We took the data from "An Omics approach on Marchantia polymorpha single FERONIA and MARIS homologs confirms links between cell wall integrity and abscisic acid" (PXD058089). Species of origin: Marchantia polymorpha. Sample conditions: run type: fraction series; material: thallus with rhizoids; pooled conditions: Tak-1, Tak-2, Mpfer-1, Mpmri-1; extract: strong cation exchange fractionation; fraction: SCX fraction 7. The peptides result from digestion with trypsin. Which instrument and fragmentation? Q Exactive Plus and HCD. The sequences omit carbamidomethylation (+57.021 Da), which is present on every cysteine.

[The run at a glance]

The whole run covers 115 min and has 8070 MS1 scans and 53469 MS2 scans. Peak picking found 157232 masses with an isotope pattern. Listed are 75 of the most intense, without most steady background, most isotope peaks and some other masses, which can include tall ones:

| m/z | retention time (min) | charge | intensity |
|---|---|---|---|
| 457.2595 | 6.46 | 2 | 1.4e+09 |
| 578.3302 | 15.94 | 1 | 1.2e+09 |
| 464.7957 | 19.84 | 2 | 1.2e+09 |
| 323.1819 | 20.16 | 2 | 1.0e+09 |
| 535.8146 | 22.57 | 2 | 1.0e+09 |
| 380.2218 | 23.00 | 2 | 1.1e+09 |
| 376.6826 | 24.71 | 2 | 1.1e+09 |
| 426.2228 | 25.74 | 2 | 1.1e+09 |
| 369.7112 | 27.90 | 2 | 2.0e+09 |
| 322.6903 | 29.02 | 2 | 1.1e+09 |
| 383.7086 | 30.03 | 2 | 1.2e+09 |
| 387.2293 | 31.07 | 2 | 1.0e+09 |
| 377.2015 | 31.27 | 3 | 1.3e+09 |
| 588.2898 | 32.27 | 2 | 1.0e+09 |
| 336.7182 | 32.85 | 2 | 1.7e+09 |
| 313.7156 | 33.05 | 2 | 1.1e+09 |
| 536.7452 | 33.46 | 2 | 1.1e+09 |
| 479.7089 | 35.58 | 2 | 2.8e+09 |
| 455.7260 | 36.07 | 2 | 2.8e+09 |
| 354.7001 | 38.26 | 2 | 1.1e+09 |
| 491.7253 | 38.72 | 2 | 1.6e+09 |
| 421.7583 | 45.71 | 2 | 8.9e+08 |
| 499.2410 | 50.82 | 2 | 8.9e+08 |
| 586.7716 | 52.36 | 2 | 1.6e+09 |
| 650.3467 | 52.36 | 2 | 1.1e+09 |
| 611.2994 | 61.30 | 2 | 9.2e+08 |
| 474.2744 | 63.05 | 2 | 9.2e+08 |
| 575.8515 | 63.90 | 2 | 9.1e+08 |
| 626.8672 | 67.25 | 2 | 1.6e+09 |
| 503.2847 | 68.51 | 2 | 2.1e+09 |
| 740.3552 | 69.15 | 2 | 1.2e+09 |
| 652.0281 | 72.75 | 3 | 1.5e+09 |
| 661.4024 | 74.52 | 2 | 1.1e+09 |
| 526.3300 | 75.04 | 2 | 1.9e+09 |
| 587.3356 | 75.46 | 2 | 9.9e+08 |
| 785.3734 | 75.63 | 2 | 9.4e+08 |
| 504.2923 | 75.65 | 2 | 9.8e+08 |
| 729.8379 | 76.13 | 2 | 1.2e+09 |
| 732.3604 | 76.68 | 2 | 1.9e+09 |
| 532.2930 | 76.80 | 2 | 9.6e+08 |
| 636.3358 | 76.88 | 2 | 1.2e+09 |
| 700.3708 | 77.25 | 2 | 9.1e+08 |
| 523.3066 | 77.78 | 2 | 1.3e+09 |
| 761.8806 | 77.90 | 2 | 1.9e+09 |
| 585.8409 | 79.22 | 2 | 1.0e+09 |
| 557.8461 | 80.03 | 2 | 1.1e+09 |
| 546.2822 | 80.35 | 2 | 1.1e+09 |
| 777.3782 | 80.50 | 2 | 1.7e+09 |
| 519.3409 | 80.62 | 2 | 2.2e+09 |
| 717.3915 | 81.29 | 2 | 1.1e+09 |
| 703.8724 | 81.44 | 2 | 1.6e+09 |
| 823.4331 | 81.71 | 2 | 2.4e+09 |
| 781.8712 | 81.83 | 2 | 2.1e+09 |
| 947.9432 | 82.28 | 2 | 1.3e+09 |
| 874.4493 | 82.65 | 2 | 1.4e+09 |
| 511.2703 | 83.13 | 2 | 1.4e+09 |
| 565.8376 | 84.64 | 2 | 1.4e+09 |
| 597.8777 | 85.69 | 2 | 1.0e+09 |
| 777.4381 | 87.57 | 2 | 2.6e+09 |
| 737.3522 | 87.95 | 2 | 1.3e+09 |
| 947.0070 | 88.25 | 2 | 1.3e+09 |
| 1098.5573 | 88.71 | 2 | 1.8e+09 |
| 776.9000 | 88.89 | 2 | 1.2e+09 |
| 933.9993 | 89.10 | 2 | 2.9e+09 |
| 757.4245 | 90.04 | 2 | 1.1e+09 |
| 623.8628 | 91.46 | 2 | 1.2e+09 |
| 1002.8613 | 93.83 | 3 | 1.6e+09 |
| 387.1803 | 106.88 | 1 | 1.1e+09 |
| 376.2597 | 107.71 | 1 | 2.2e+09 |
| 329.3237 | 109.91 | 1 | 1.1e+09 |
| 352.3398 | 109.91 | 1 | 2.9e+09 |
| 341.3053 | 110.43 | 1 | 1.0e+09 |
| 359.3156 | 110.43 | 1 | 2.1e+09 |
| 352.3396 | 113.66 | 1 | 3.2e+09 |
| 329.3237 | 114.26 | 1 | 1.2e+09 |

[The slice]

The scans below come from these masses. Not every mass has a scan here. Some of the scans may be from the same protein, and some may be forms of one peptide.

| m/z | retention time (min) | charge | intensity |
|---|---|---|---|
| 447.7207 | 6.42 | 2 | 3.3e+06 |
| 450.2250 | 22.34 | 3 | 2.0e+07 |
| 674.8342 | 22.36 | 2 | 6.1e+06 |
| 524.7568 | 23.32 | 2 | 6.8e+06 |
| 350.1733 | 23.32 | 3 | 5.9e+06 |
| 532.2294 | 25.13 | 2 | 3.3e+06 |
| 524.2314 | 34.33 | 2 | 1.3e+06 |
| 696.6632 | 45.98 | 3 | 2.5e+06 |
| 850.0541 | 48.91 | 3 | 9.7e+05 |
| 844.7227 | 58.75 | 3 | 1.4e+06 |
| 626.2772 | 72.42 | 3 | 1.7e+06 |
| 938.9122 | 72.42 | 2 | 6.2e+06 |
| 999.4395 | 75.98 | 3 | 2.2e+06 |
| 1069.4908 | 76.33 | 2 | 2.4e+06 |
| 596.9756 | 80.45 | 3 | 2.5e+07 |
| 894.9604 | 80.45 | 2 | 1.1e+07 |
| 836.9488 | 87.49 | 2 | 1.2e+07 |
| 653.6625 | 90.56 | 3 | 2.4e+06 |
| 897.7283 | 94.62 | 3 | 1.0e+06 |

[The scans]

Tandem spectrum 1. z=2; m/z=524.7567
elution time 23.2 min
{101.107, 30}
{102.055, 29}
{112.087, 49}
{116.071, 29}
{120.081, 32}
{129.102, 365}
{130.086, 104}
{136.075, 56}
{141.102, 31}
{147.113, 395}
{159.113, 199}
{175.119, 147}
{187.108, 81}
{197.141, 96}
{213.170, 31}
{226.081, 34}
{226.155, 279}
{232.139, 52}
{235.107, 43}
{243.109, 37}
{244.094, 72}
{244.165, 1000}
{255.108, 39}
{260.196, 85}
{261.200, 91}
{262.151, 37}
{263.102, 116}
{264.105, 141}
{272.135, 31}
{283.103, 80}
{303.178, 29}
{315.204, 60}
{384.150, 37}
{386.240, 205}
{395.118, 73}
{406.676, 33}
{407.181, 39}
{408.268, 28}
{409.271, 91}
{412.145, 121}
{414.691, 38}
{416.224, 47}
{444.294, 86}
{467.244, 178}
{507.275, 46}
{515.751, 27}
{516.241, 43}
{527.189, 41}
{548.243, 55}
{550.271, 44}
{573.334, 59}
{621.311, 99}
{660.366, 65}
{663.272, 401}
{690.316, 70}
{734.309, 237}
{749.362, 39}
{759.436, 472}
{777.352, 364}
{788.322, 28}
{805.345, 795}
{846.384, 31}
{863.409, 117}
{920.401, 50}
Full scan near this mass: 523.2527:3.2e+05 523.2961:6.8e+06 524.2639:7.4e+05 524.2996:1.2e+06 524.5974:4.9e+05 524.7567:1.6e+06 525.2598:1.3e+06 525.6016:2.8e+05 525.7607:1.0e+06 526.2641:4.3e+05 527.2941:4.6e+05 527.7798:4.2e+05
Putative peptide: DREFDAAPK - almost certain
Identified fragments: 147.113 -> y_1 | 244.165 -> y_2 | 315.204 -> y_3 | 386.240 -> y_4 | 467.244 -> y_8++ | 272.135 -> b_2 | 548.243 -> b_4 | 663.272 -> b_5 | 734.309 -> b_6 | 805.345 -> b_7 | 129.102 -> y_1-H2O | 130.086 -> y_1-NH3 | 226.155 -> y_2-H2O | 255.108 -> b_2-NH3 | 384.150 -> b_3-NH3 | 788.322 -> b_7-NH3 | 777.352 -> a_7 | 515.751 -> prec-H2O++ | 516.241 -> prec-NH3++ | 235.107 -> int FD-CO | 263.102 -> int FD | 101.107 -> imm. K | 102.055 -> imm. E | 112.087 -> imm. R-NH3 | 120.081 -> imm. F

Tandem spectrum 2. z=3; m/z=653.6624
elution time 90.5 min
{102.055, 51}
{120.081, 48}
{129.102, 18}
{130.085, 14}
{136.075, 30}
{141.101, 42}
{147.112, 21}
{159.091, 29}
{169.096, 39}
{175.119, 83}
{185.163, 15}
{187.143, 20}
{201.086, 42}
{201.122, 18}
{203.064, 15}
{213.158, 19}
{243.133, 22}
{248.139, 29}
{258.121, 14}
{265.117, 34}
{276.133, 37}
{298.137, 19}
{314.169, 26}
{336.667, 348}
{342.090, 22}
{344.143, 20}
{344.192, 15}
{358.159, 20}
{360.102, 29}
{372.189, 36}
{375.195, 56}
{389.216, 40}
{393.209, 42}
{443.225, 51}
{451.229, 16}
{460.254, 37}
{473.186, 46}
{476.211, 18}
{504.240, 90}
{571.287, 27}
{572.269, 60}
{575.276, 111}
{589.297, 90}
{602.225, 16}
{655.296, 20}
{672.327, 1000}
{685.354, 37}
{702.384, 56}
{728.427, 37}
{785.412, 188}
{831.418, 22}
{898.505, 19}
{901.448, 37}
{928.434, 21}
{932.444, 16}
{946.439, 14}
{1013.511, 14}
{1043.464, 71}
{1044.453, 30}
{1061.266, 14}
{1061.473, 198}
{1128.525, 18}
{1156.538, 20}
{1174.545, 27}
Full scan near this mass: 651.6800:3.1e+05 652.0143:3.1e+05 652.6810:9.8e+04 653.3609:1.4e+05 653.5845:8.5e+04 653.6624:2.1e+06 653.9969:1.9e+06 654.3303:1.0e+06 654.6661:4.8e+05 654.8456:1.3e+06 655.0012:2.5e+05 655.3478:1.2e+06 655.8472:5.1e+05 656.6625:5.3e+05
Putative peptide: QFIAELEDDILPAEAER - almost certain
Identified fragments: 175.119 -> y_1 | 375.195 -> y_3 | 504.240 -> y_4 | 575.276 -> y_5 | 672.327 -> y_6 | 336.667 -> y_6++ | 785.412 -> y_7 | 393.209 -> y_7++ | 898.505 -> y_8 | 1013.511 -> y_9 | 276.133 -> b_2 | 389.216 -> b_3 | 460.254 -> b_4 | 589.297 -> b_5 | 702.384 -> b_6 | 831.418 -> b_7 | 946.439 -> b_8 | 1061.473 -> b_9 | 1174.545 -> b_10 | 655.296 -> y_6-NH3 | 258.121 -> b_2-H2O | 372.189 -> b_3-NH3 | 443.225 -> b_4-NH3 | 571.287 -> b_5-H2O | 572.269 -> b_5-NH3 | 685.354 -> b_6-NH3 | 928.434 -> b_8-H2O | 1043.464 -> b_9-H2O | 1044.453 -> b_9-NH3 | 1156.538 -> b_10-H2O | 248.139 -> a_2 | 141.101 -> int PA-CO | 169.096 -> int PA | 201.086 -> int AE | 243.133 -> int EL | 298.137 -> int PAE | 314.169 -> int IAE | 342.090 -> int EDD-H2O | 344.143 -> int DDI | 358.159 -> int LED | 360.102 -> int EDD | 473.186 -> int LEDD | 102.055 -> imm. E | 120.081 -> imm. F

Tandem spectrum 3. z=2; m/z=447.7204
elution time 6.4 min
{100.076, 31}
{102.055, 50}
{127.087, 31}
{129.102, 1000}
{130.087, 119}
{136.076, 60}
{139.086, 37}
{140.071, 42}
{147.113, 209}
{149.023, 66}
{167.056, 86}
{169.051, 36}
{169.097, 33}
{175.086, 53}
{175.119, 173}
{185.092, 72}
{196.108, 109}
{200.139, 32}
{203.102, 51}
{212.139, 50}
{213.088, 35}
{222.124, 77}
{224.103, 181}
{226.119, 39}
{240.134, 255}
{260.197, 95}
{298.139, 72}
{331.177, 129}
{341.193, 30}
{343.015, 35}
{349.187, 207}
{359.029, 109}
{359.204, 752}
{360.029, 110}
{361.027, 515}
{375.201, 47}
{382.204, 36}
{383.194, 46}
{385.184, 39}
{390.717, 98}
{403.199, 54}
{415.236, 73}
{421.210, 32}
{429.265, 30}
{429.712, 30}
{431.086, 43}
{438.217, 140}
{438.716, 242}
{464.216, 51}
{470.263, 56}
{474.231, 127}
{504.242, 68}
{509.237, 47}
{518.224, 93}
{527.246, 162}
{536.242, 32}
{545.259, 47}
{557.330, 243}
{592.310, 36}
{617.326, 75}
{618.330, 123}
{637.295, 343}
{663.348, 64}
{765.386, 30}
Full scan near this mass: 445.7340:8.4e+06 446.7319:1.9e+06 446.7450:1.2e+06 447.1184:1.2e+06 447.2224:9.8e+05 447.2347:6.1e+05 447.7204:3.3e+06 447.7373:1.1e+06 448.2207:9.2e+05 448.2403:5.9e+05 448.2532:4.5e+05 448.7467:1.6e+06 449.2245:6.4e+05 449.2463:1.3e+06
Putative peptide: EKYDPSR - almost certain
Identified fragments: 175.119 -> y_1 | 359.204 -> y_3 | 474.231 -> y_4 | 637.295 -> y_5 | 765.386 -> y_6 | 383.194 -> y_6++ | 421.210 -> b_3 | 536.242 -> b_4 | 341.193 -> y_3-H2O | 240.134 -> b_2-H2O | 403.199 -> b_3-H2O | 518.224 -> b_4-H2O | 102.055 -> a_1 | 438.716 -> prec-H2O++ | 504.242 -> int KYDP | 136.076 -> imm. Y

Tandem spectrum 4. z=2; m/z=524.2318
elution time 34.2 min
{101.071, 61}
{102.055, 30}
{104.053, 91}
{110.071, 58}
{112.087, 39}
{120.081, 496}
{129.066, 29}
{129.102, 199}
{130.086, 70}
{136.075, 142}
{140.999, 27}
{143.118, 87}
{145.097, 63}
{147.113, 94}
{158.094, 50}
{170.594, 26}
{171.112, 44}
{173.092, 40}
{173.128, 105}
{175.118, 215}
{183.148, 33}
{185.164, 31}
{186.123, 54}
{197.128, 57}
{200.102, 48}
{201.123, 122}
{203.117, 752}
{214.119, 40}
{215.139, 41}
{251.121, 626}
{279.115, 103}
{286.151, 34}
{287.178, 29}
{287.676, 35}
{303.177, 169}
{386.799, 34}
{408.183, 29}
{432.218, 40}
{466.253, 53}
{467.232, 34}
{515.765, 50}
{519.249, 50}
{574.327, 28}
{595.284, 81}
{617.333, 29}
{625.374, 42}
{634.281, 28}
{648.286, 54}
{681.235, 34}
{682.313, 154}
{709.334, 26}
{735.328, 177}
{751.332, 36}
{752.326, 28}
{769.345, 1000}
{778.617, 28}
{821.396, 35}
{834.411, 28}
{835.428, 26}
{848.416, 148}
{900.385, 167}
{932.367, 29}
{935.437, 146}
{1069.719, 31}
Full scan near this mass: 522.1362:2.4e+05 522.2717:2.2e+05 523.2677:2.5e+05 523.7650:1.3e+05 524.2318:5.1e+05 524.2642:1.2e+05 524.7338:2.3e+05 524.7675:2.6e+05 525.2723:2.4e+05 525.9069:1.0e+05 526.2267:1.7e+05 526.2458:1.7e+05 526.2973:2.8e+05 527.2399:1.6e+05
Putative peptide: FMSSYEQR - almost certain
Identified fragments: 175.118 -> y_1 | 303.177 -> y_2 | 432.218 -> y_3 | 595.284 -> y_4 | 682.313 -> y_5 | 769.345 -> y_6 | 900.385 -> y_7 | 279.115 -> b_2 | 158.094 -> y_1-NH3 | 286.151 -> y_2-NH3 | 751.332 -> y_6-H2O | 752.326 -> y_6-NH3 | 251.121 -> a_2 | 101.071 -> imm. Q | 102.055 -> imm. E | 104.053 -> imm. M | 112.087 -> imm. R-NH3 | 120.081 -> imm. F | 136.075 -> imm. Y

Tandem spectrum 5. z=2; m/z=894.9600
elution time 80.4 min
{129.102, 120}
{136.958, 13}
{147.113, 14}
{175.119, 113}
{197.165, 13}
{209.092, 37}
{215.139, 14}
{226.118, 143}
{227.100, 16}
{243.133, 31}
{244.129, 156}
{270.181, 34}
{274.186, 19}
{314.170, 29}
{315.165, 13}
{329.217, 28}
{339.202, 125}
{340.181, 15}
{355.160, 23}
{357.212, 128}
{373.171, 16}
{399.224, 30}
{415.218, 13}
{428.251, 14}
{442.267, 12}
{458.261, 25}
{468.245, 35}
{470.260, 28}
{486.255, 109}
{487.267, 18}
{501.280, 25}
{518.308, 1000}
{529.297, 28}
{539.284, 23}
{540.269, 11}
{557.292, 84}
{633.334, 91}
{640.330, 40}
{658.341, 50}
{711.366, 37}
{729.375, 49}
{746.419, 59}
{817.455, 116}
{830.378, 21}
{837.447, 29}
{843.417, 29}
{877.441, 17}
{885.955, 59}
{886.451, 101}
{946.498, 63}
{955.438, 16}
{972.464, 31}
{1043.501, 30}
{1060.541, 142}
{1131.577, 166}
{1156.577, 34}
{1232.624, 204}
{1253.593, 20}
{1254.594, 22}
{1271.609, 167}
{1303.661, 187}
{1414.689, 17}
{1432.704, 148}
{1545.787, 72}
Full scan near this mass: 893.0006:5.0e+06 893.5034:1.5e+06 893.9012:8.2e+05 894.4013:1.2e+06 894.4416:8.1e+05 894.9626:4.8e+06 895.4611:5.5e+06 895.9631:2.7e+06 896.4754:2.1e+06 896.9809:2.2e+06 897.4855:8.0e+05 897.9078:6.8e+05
Putative peptide: DKLEATANEALDPFVR - almost certain
Identified fragments: 175.119 -> y_1 | 274.186 -> y_2 | 518.308 -> y_4 | 633.334 -> y_5 | 746.419 -> y_6 | 817.455 -> y_7 | 946.498 -> y_8 | 1060.541 -> y_9 | 1131.577 -> y_10 | 1232.624 -> y_11 | 1303.661 -> y_12 | 1432.704 -> y_13 | 1545.787 -> y_14 | 837.447 -> y_15++ | 244.129 -> b_2 | 357.212 -> b_3 | 486.255 -> b_4 | 557.292 -> b_5 | 658.341 -> b_6 | 729.375 -> b_7 | 843.417 -> b_8 | 972.464 -> b_9 | 1043.501 -> b_10 | 1156.577 -> b_11 | 1271.609 -> b_12 | 501.280 -> y_4-NH3 | 1414.689 -> y_13-H2O | 226.118 -> b_2-H2O | 227.100 -> b_2-NH3 | 339.202 -> b_3-H2O | 468.245 -> b_4-H2O | 539.284 -> b_5-H2O | 540.269 -> b_5-NH3 | 640.330 -> b_6-H2O | 711.366 -> b_7-H2O | 955.438 -> b_9-NH3 | 1253.593 -> b_12-H2O | 1254.594 -> b_12-NH3 | 329.217 -> a_3 | 458.261 -> a_4 | 529.297 -> a_5 | 885.955 -> prec-H2O++ | 886.451 -> prec-NH3++ | 215.139 -> int LE-CO | 243.133 -> int LE | 314.170 -> int LEA | 373.171 -> int EATA | 415.218 -> int LEAT | 442.267 -> int KLEA

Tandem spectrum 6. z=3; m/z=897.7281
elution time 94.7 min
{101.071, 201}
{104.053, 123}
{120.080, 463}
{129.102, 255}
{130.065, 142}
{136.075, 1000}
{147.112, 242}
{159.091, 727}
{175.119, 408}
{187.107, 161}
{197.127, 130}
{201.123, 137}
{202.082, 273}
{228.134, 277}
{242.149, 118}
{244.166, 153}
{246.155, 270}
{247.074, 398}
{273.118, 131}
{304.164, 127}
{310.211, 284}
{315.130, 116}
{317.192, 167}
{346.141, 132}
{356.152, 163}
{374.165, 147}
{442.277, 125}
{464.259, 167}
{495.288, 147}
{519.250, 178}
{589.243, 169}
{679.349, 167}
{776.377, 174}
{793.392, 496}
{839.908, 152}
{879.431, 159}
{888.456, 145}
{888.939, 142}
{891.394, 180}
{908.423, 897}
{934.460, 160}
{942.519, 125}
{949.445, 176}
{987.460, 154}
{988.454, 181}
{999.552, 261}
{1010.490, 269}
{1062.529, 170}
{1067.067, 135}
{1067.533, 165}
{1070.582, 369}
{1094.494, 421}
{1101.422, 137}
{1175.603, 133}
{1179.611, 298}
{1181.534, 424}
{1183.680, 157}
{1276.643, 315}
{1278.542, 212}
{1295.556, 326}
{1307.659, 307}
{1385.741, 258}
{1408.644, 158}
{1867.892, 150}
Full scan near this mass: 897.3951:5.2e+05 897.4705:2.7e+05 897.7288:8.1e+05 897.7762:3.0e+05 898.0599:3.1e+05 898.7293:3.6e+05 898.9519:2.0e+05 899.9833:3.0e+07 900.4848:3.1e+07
Putative peptide: MDVGWEDAQSYLNSWDNTNFAAR with an M+1 precursor - almost certain
Identified fragments: 175.119 -> y_1 | 246.155 -> y_2 | 317.192 -> y_3 | 464.259 -> y_4 | 679.349 -> y_6 | 793.392 -> y_7 | 908.423 -> y_8 | 1094.494 -> y_9 | 1181.534 -> y_10 | 1295.556 -> y_11 | 1408.644 -> y_12 | 247.074 -> b_2 | 346.141 -> b_3 | 589.243 -> b_5 | 776.377 -> y_7-NH3 | 1278.542 -> y_11-NH3 | 1101.422 -> b_10-H2O | 891.394 -> prec-H2O+++ | 202.082 -> int NS | 228.134 -> int LN | 315.130 -> int DAQ | 101.071 -> imm. Q | 104.053 -> imm. M | 120.080 -> imm. F | 136.075 -> imm. Y | 159.091 -> imm. W

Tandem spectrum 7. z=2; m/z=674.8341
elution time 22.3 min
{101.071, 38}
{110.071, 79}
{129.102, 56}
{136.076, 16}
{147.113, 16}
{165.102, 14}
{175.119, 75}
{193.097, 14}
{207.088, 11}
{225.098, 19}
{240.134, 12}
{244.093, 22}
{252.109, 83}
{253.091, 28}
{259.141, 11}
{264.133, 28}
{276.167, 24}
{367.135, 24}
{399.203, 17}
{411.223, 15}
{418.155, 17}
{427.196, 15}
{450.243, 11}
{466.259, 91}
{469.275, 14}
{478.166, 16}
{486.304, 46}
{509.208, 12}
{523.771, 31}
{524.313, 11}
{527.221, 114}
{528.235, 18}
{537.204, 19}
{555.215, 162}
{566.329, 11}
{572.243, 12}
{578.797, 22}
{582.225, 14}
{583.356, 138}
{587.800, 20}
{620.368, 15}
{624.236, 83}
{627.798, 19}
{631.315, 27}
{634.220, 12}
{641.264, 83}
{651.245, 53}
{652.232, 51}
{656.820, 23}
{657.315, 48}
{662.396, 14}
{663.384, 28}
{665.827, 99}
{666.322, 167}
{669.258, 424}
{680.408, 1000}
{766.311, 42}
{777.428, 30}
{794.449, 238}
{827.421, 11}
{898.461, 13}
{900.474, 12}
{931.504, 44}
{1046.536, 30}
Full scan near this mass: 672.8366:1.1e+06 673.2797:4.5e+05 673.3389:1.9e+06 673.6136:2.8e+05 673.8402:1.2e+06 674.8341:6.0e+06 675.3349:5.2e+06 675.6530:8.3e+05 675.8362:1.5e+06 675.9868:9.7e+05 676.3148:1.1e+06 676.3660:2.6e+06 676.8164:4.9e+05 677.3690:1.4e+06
Putative peptide: SSQDHNPPPLTR - almost certain
Identified fragments: 175.119 -> y_1 | 276.167 -> y_2 | 486.304 -> y_4 | 583.356 -> y_5 | 680.408 -> y_6 | 794.449 -> y_7 | 931.504 -> y_8 | 466.259 -> y_8++ | 1046.536 -> y_9 | 523.771 -> y_9++ | 587.800 -> y_10++ | 631.315 -> y_11++ | 418.155 -> b_4 | 555.215 -> b_5 | 669.258 -> b_6 | 766.311 -> b_7 | 259.141 -> y_2-NH3 | 469.275 -> y_4-NH3 | 566.329 -> y_5-NH3 | 662.396 -> y_6-H2O | 663.384 -> y_6-NH3 | 777.428 -> y_7-NH3 | 578.797 -> y_10-H2O++ | 537.204 -> b_5-H2O | 651.245 -> b_6-H2O | 652.232 -> b_6-NH3 | 527.221 -> a_5 | 641.264 -> a_6 | 665.827 -> prec-H2O++ | 666.322 -> prec-NH3++ | 225.098 -> int DH-CO | 244.093 -> int QD | 252.109 -> int HN | 253.091 -> int DH | 367.135 -> int DHN | 101.071 -> imm. Q | 110.071 -> imm. H

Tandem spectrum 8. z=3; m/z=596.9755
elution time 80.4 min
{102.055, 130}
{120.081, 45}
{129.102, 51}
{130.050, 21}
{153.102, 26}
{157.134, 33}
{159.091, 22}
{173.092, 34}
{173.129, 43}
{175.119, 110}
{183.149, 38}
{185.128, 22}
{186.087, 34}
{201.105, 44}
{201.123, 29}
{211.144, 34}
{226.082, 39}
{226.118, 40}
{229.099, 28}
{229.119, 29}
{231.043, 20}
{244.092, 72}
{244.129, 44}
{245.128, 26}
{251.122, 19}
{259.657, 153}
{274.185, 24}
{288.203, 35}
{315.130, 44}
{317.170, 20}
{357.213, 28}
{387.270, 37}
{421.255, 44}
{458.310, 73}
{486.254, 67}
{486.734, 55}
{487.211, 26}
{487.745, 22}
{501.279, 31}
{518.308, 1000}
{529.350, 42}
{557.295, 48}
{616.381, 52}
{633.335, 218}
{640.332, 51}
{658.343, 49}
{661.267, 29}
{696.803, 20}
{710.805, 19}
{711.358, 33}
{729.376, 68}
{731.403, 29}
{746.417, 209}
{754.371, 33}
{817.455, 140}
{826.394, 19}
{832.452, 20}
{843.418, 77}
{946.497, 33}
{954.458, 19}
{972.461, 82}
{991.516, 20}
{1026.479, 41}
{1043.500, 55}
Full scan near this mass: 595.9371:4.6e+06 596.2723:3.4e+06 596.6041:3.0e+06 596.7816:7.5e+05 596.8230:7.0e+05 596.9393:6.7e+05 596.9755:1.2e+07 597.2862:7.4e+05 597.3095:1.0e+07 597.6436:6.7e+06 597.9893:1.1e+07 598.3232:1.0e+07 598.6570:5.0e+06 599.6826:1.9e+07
Same neutral mass as scan 5, at another charge and at about the same time. The peaks in common include that scan's b_10, y_1, y_2, y_4, y_5, y_6, y_7 and y_8.
Putative peptide: DKLEATANEALDPFVR - almost certain
Identified fragments: 175.119 -> y_1 | 274.185 -> y_2 | 421.255 -> y_3 | 518.308 -> y_4 | 259.657 -> y_4++ | 633.335 -> y_5 | 317.170 -> y_5++ | 746.417 -> y_6 | 817.455 -> y_7 | 946.497 -> y_8 | 244.129 -> b_2 | 357.213 -> b_3 | 486.254 -> b_4 | 557.295 -> b_5 | 658.343 -> b_6 | 729.376 -> b_7 | 843.418 -> b_8 | 972.461 -> b_9 | 486.734 -> b_9++ | 1043.500 -> b_10 | 501.279 -> y_4-NH3 | 226.118 -> b_2-H2O | 640.332 -> b_6-H2O | 826.394 -> b_8-NH3 | 954.458 -> b_9-H2O | 1026.479 -> b_10-NH3 | 157.134 -> int AL-CO | 173.092 -> int AT | 185.128 -> int AL | 186.087 -> int AN | 201.123 -> int LD-CO | 226.082 -> int NE-H2O | 229.119 -> int LD | 244.092 -> int NE | 245.128 -> int PF | 315.130 -> int ANE | 102.055 -> imm. E | 120.081 -> imm. F

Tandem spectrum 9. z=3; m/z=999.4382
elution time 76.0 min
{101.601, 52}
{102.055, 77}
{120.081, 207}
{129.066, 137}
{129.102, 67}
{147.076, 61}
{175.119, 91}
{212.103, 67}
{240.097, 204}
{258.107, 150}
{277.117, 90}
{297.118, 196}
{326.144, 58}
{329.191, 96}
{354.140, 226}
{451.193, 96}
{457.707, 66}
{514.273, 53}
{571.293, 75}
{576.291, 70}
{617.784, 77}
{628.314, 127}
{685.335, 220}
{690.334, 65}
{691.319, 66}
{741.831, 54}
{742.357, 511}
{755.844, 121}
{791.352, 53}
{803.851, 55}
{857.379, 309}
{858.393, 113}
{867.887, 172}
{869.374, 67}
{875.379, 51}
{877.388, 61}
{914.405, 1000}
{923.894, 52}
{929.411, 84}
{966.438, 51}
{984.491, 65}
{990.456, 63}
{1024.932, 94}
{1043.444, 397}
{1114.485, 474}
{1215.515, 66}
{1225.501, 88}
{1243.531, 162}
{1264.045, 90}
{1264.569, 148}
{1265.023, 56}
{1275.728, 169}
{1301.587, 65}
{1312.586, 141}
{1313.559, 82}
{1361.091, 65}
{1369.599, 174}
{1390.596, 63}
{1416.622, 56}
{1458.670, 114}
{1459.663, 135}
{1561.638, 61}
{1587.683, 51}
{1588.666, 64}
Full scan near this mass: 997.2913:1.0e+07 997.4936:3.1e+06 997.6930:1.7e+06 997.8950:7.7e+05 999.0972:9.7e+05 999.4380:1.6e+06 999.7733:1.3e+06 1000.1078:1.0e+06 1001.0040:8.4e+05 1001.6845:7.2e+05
Putative peptide: EQGGPPPFHPGAFDGNFEAEGN(deam)GGGGGGAGPR with an M+1 precursor - highly likely
Identified fragments: 175.119 -> y_1 | 329.191 -> y_3 | 514.273 -> y_6 | 571.293 -> y_7 | 628.314 -> y_8 | 685.335 -> y_9 | 742.357 -> y_10 | 857.379 -> y_11 | 914.405 -> y_12 | 457.707 -> y_12++ | 1043.444 -> y_13 | 1114.485 -> y_14 | 1243.531 -> y_15 | 1390.596 -> y_16 | 1561.638 -> y_18 | 1024.932 -> y_23++ | 1215.515 -> y_26++ | 1264.045 -> y_27++ | 1312.586 -> y_28++ | 1369.599 -> y_30++ | 258.107 -> b_2 | 1225.501 -> y_15-H2O | 1361.091 -> y_30-NH3++ | 240.097 -> b_2-H2O | 297.118 -> b_3-H2O | 354.140 -> b_4-H2O | 451.193 -> b_5-H2O | 929.411 -> b_9-H2O | 1301.587 -> b_13-H2O | 1416.622 -> b_14-H2O | 1587.683 -> b_16-H2O | 1588.666 -> b_16-NH3 | 867.887 -> b_17-H2O++ | 102.055 -> a_1 | 129.066 -> int GA | 212.103 -> int GGP | 277.117 -> int FE | 576.291 -> int PPPFH | 120.081 -> imm. F

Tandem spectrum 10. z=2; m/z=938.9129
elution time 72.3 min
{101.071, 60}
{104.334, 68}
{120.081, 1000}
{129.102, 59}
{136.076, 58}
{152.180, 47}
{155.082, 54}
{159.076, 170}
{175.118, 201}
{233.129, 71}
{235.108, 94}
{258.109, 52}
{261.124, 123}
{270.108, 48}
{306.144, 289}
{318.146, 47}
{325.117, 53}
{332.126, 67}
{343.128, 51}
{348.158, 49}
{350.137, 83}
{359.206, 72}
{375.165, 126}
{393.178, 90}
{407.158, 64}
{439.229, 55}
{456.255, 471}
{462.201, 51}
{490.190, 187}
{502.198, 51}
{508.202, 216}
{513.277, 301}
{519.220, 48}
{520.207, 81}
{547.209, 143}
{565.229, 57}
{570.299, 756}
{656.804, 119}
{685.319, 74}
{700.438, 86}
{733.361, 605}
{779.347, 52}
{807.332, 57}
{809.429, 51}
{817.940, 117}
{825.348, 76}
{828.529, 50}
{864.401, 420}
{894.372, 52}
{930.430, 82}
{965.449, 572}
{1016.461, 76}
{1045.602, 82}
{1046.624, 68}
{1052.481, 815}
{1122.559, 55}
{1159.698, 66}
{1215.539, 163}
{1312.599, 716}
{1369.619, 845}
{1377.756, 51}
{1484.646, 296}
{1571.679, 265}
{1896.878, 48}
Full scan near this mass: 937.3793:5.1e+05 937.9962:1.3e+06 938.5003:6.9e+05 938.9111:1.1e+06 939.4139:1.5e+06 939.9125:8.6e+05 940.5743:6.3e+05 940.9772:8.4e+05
Putative peptide: TGFSDGPYSTMYGGPPSR - almost certain
Identified fragments: 175.118 -> y_1 | 359.206 -> y_3 | 456.255 -> y_4 | 513.277 -> y_5 | 570.299 -> y_6 | 733.361 -> y_7 | 864.401 -> y_8 | 965.449 -> y_9 | 1052.481 -> y_10 | 1215.539 -> y_11 | 1312.599 -> y_12 | 656.804 -> y_12++ | 1369.619 -> y_13 | 685.319 -> y_13++ | 1484.646 -> y_14 | 1571.679 -> y_15 | 159.076 -> b_2 | 306.144 -> b_3 | 393.178 -> b_4 | 508.202 -> b_5 | 565.229 -> b_6 | 825.348 -> b_8 | 439.229 -> y_4-NH3 | 375.165 -> b_4-H2O | 490.190 -> b_5-H2O | 547.209 -> b_6-H2O | 807.332 -> b_8-H2O | 155.082 -> int GP | 233.129 -> int PY-CO | 235.108 -> int FS | 261.124 -> int PY | 270.108 -> int DGP | 318.146 -> int GPY | 332.126 -> int FSD-H2O | 348.158 -> int PYS | 350.137 -> int FSD | 407.158 -> int GFSD | 120.081 -> imm. F | 136.076 -> imm. Y

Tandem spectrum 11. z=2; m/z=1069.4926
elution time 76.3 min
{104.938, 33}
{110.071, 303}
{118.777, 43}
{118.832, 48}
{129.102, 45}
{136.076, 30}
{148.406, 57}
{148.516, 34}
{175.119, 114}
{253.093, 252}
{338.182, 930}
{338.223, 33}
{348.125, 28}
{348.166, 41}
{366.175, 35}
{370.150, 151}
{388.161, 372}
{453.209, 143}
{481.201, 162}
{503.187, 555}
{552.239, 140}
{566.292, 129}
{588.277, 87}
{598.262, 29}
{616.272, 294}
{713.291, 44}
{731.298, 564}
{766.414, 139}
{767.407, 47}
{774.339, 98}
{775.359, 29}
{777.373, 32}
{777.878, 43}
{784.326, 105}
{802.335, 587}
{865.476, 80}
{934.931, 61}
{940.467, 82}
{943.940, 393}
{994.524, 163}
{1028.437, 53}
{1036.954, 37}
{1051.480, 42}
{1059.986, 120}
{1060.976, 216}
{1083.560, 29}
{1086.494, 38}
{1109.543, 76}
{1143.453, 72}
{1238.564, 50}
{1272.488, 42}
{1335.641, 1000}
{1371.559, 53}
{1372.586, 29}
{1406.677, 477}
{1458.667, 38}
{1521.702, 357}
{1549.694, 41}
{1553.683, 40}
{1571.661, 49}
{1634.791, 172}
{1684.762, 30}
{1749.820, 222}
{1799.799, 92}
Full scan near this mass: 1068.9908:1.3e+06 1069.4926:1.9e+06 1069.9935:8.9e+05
Putative peptide: SYHDLDAPEDEVTVIDYR with an M+1 precursor - almost certain
Identified fragments: 175.119 -> y_1 | 338.182 -> y_2 | 453.209 -> y_3 | 566.292 -> y_4 | 766.414 -> y_6 | 865.476 -> y_7 | 994.524 -> y_8 | 1109.543 -> y_9 | 1335.641 -> y_11 | 1406.677 -> y_12 | 1521.702 -> y_13 | 1634.791 -> y_14 | 1749.820 -> y_15 | 943.940 -> y_16++ | 388.161 -> b_3 | 503.187 -> b_4 | 616.272 -> b_5 | 731.298 -> b_6 | 802.335 -> b_7 | 1028.437 -> b_9 | 1143.453 -> b_10 | 1272.488 -> b_11 | 1371.559 -> b_12 | 1684.762 -> b_15 | 1799.799 -> b_16 | 934.931 -> y_16-H2O++ | 370.150 -> b_3-H2O | 598.262 -> b_5-H2O | 713.291 -> b_6-H2O | 784.326 -> b_7-H2O | 1553.683 -> b_14-H2O | 588.277 -> a_5 | 774.339 -> a_7 | 1059.986 -> prec-H2O++ | 253.093 -> int HD | 366.175 -> int HDL | 481.201 -> int HDLD | 110.071 -> imm. H | 136.076 -> imm. Y

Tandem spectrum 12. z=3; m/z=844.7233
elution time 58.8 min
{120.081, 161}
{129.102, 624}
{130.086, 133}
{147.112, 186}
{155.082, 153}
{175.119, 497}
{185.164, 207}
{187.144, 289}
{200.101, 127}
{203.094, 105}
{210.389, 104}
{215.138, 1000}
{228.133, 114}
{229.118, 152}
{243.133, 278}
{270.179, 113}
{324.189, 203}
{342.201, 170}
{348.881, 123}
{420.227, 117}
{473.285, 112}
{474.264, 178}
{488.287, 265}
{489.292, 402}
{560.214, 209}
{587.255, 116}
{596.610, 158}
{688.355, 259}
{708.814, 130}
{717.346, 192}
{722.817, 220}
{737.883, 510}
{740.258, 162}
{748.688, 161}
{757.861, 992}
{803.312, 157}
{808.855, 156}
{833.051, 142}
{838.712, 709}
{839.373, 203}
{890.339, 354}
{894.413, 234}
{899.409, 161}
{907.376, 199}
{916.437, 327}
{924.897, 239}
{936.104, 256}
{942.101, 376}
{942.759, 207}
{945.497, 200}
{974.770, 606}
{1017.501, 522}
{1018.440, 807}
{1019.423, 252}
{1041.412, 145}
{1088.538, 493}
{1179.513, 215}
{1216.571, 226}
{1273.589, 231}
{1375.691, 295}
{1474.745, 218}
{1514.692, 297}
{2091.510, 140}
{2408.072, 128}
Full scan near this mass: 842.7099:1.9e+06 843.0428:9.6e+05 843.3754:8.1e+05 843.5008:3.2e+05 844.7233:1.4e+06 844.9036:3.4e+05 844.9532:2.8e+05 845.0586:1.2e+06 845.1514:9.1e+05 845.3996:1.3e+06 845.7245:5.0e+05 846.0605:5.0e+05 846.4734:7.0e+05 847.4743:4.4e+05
Putative peptide: (ac)-MDRDWGSKPGSGGAATAQNEAIDR - almost certain
Identified fragments: 175.119 -> y_1 | 474.264 -> y_4 | 717.346 -> y_6 | 916.437 -> y_8 | 1017.501 -> y_9 | 1088.538 -> y_10 | 1216.571 -> y_12 | 1273.589 -> y_13 | 1514.692 -> y_16 | 757.861 -> y_16++ | 748.688 -> y_22+++ | 560.214 -> b_4 | 803.312 -> b_6 | 890.339 -> b_7 | 1018.440 -> b_8 | 722.817 -> b_14++ | 808.855 -> b_16++ | 1179.513 -> b_23++ | 899.409 -> y_8-NH3 | 838.712 -> prec-H2O+++ | 200.101 -> int GAA

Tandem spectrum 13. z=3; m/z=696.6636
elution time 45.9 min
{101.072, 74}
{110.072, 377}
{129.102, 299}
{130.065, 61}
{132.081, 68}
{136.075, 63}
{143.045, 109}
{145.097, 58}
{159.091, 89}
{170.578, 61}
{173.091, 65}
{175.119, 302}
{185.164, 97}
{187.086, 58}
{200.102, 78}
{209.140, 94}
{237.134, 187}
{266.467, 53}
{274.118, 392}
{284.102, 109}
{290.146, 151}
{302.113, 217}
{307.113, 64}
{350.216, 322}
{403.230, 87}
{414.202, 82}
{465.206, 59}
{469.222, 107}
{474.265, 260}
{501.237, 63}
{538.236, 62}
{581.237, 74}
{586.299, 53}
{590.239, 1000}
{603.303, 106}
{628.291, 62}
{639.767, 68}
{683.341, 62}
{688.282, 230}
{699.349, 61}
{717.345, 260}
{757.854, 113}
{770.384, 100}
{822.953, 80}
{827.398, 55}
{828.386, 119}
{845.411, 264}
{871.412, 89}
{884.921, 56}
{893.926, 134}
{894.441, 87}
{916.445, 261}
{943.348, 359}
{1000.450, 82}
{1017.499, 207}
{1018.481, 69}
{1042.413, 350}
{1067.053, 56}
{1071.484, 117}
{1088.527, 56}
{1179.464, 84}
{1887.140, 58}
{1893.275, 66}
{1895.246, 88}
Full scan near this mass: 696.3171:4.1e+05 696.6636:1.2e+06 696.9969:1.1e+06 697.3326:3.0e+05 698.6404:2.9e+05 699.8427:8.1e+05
Compared with scan 12, the neutral mass is about 444.18 Da lighter. The peaks in common include scan 12's y_1, y_4, y_6, y_8, y_9, y_10 and y_16++.
Putative peptide: DWGSKPGSGGAATAQNEAIDR - almost certain
Identified fragments: 175.119 -> y_1 | 290.146 -> y_2 | 403.230 -> y_3 | 474.265 -> y_4 | 603.303 -> y_5 | 717.345 -> y_6 | 845.411 -> y_7 | 916.445 -> y_8 | 1017.499 -> y_9 | 1088.527 -> y_10 | 757.854 -> y_16++ | 893.926 -> y_19++ | 302.113 -> b_2 | 465.206 -> b_10++ | 1000.450 -> b_11 | 1071.484 -> b_12 | 699.349 -> y_6-H2O | 827.398 -> y_7-H2O | 828.386 -> y_7-NH3 | 414.202 -> y_7-H2O++ | 884.921 -> y_19-H2O++ | 284.102 -> b_2-H2O | 274.118 -> a_2 | 200.102 -> int GAA | 101.072 -> imm. Q | 159.091 -> imm. W
Likely interfering peptide: LVHVEDDDMYR (2+, m/z 696.32): 350.216 -> b_3 | 469.222 -> y_3 | 943.348 -> y_7 | 1042.413 -> y_8 | 1179.464 -> y_9

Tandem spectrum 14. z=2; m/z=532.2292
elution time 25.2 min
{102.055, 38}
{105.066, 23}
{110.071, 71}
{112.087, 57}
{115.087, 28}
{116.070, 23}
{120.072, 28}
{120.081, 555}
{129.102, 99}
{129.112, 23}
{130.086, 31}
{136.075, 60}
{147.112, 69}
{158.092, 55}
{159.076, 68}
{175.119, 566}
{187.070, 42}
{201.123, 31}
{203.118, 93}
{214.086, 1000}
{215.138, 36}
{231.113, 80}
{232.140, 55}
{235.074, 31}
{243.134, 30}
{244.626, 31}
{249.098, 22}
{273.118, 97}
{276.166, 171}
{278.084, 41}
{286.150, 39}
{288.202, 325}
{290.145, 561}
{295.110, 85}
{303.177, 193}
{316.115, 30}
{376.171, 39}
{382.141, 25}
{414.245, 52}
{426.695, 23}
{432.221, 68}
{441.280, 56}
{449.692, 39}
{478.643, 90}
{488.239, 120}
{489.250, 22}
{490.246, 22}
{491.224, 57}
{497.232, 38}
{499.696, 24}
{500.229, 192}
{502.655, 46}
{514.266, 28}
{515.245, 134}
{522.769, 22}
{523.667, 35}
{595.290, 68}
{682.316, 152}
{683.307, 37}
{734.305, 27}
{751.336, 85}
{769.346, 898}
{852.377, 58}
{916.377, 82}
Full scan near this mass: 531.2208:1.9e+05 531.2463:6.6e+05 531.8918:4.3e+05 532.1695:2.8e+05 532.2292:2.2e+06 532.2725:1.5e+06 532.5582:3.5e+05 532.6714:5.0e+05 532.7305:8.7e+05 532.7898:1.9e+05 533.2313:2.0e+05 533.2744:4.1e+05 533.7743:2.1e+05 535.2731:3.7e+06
Compared with scan 4, this peptide measures about 15.99 Da heavier. Recurring here: that scan's y_1, y_2, y_3, y_4, y_5 and y_6. Shifted by that mass: scan 4's b_2 to 295.110, y_7 to 916.377.
Putative peptide: FM(ox)SSYEQR - almost certain
Identified fragments: 175.119 -> y_1 | 303.177 -> y_2 | 432.221 -> y_3 | 595.290 -> y_4 | 682.316 -> y_5 | 769.346 -> y_6 | 916.377 -> y_7 | 295.110 -> b_2 | 382.141 -> b_3 | 158.092 -> y_1-NH3 | 286.150 -> y_2-NH3 | 751.336 -> y_6-H2O | 376.171 -> y_6-H2O++ | 449.692 -> y_7-H2O++ | 231.113 -> b_2-CH4SO | 500.229 -> prec-CH4SO++ | 235.074 -> int M(ox)S | 102.055 -> imm. E | 112.087 -> imm. R-NH3 | 120.081 -> imm. F | 129.112 -> imm. R | 136.075 -> imm. Y

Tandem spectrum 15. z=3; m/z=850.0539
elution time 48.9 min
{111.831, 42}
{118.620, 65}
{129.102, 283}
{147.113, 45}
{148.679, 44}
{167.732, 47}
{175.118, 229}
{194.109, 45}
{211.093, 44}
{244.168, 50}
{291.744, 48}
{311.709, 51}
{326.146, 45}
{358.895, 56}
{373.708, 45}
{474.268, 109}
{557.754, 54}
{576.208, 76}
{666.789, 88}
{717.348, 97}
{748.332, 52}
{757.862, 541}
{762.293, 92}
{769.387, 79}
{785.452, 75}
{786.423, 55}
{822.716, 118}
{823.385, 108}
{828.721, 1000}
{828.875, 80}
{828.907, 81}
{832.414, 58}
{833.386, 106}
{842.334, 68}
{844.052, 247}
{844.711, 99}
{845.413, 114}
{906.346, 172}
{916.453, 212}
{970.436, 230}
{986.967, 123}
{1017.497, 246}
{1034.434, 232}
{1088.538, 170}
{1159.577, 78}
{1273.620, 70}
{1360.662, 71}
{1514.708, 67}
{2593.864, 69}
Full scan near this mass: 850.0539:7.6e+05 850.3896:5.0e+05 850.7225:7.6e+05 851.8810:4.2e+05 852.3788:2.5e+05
Compared with scan 12, the neutral mass is about 15.99 Da heavier. Shared peaks include scan 12's y_1, y_4, y_6, y_8, y_9, y_10, y_16 and y_16++. Moved by the same mass: scan 12's b_4 to 576.208, b_7 to 906.346, b_8 to 1034.434.
Putative peptide: (ac)-M(ox)DRDWGSKPGSGGAATAQNEAIDR - almost certain
Identified fragments: 175.118 -> y_1 | 474.268 -> y_4 | 717.348 -> y_6 | 845.413 -> y_7 | 916.453 -> y_8 | 1017.497 -> y_9 | 1088.538 -> y_10 | 1159.577 -> y_11 | 1273.620 -> y_13 | 1360.662 -> y_14 | 1514.708 -> y_16 | 757.862 -> y_16++ | 986.967 -> y_20++ | 576.208 -> b_4 | 762.293 -> b_5 | 906.346 -> b_7 | 1034.434 -> b_8 | 666.789 -> b_12++ | 970.436 -> b_8-CH4SO | 828.721 -> prec-CH4SO+++ | 844.052 -> prec-H2O+++

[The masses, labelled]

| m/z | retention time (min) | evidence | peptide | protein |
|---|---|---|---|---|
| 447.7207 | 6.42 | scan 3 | EKYDPSR | C2H2-type domain-containing protein (A0A176W536) |
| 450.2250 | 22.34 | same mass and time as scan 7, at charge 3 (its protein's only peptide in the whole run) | SSQDHNPPPLTR | BHLH domain-containing protein (A0A176WAL9) (rests on one peptide) |
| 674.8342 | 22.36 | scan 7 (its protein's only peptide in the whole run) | SSQDHNPPPLTR | BHLH domain-containing protein (A0A176WAL9) (rests on one peptide) |
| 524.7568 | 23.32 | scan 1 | DREFDAAPK | C2H2-type domain-containing protein (A0A176W536) |
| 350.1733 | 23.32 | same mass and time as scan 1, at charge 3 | DREFDAAPK | C2H2-type domain-containing protein (A0A176W536) |
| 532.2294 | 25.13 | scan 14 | FM(ox)SSYEQR | Matrin-type domain-containing protein (A0A176W311) |
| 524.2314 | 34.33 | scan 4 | FMSSYEQR | Matrin-type domain-containing protein (A0A176W311) |
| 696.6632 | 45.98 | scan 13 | DWGSKPGSGGAATAQNEAIDR | Matrin-type domain-containing protein (A0A176W311) |
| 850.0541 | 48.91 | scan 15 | (ac)-M(ox)DRDWGSKPGSGGAATAQNEAIDR | Matrin-type domain-containing protein (A0A176W311) |
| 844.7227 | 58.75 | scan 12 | (ac)-MDRDWGSKPGSGGAATAQNEAIDR | Matrin-type domain-containing protein (A0A176W311) |
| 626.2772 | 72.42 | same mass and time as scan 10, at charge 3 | TGFSDGPYSTMYGGPPSR | C2H2-type domain-containing protein (A0A176W536) |
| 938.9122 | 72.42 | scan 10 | TGFSDGPYSTMYGGPPSR | C2H2-type domain-containing protein (A0A176W536) |
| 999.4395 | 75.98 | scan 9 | EQGGPPPFHPGAFDGNFEAEGN(deam)GGGGGGAGPR with an M+1 precursor | C2H2-type domain-containing protein (A0A176W536) |
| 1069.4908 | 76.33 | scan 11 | SYHDLDAPEDEVTVIDYR with an M+1 precursor | C2H2-type domain-containing protein (A0A176W536) |
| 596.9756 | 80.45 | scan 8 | DKLEATANEALDPFVR | C2H2-type domain-containing protein (A0A176W536) |
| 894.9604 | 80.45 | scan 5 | DKLEATANEALDPFVR | C2H2-type domain-containing protein (A0A176W536) |
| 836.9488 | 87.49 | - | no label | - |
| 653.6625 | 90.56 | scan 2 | QFIAELEDDILPAEAER | C2H2-type domain-containing protein (A0A176W536) |
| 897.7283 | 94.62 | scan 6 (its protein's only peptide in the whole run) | MDVGWEDAQSYLNSWDNTNFAAR with an M+1 precursor | BHLH domain-containing protein (A0A176WAL9) (rests on one peptide) |

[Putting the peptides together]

- Scans 1, 2, 3, 5, 8, 9, 10 and 11: 7 peptides of C2H2-type domain-containing protein (AXG93_638s1280, A0A176W536). These scans cover residues 367-384, 393-409, 438-444, 512-520, 672-687, 926-957 and 998-1015 of its 1017 residues.
- Scans 4, 12, 13, 14 and 15: 3 peptides of Matrin-type domain-containing protein (AXG93_4360s1150, A0A176W311). These scans cover residues 1-24 and 149-156 of its 376 residues.
- Scans 6 and 7: 2 peptides of BHLH domain-containing protein (AXG93_3241s1130, A0A176WAL9). These scans cover residues 451-473 and 495-506 of its 630 residues.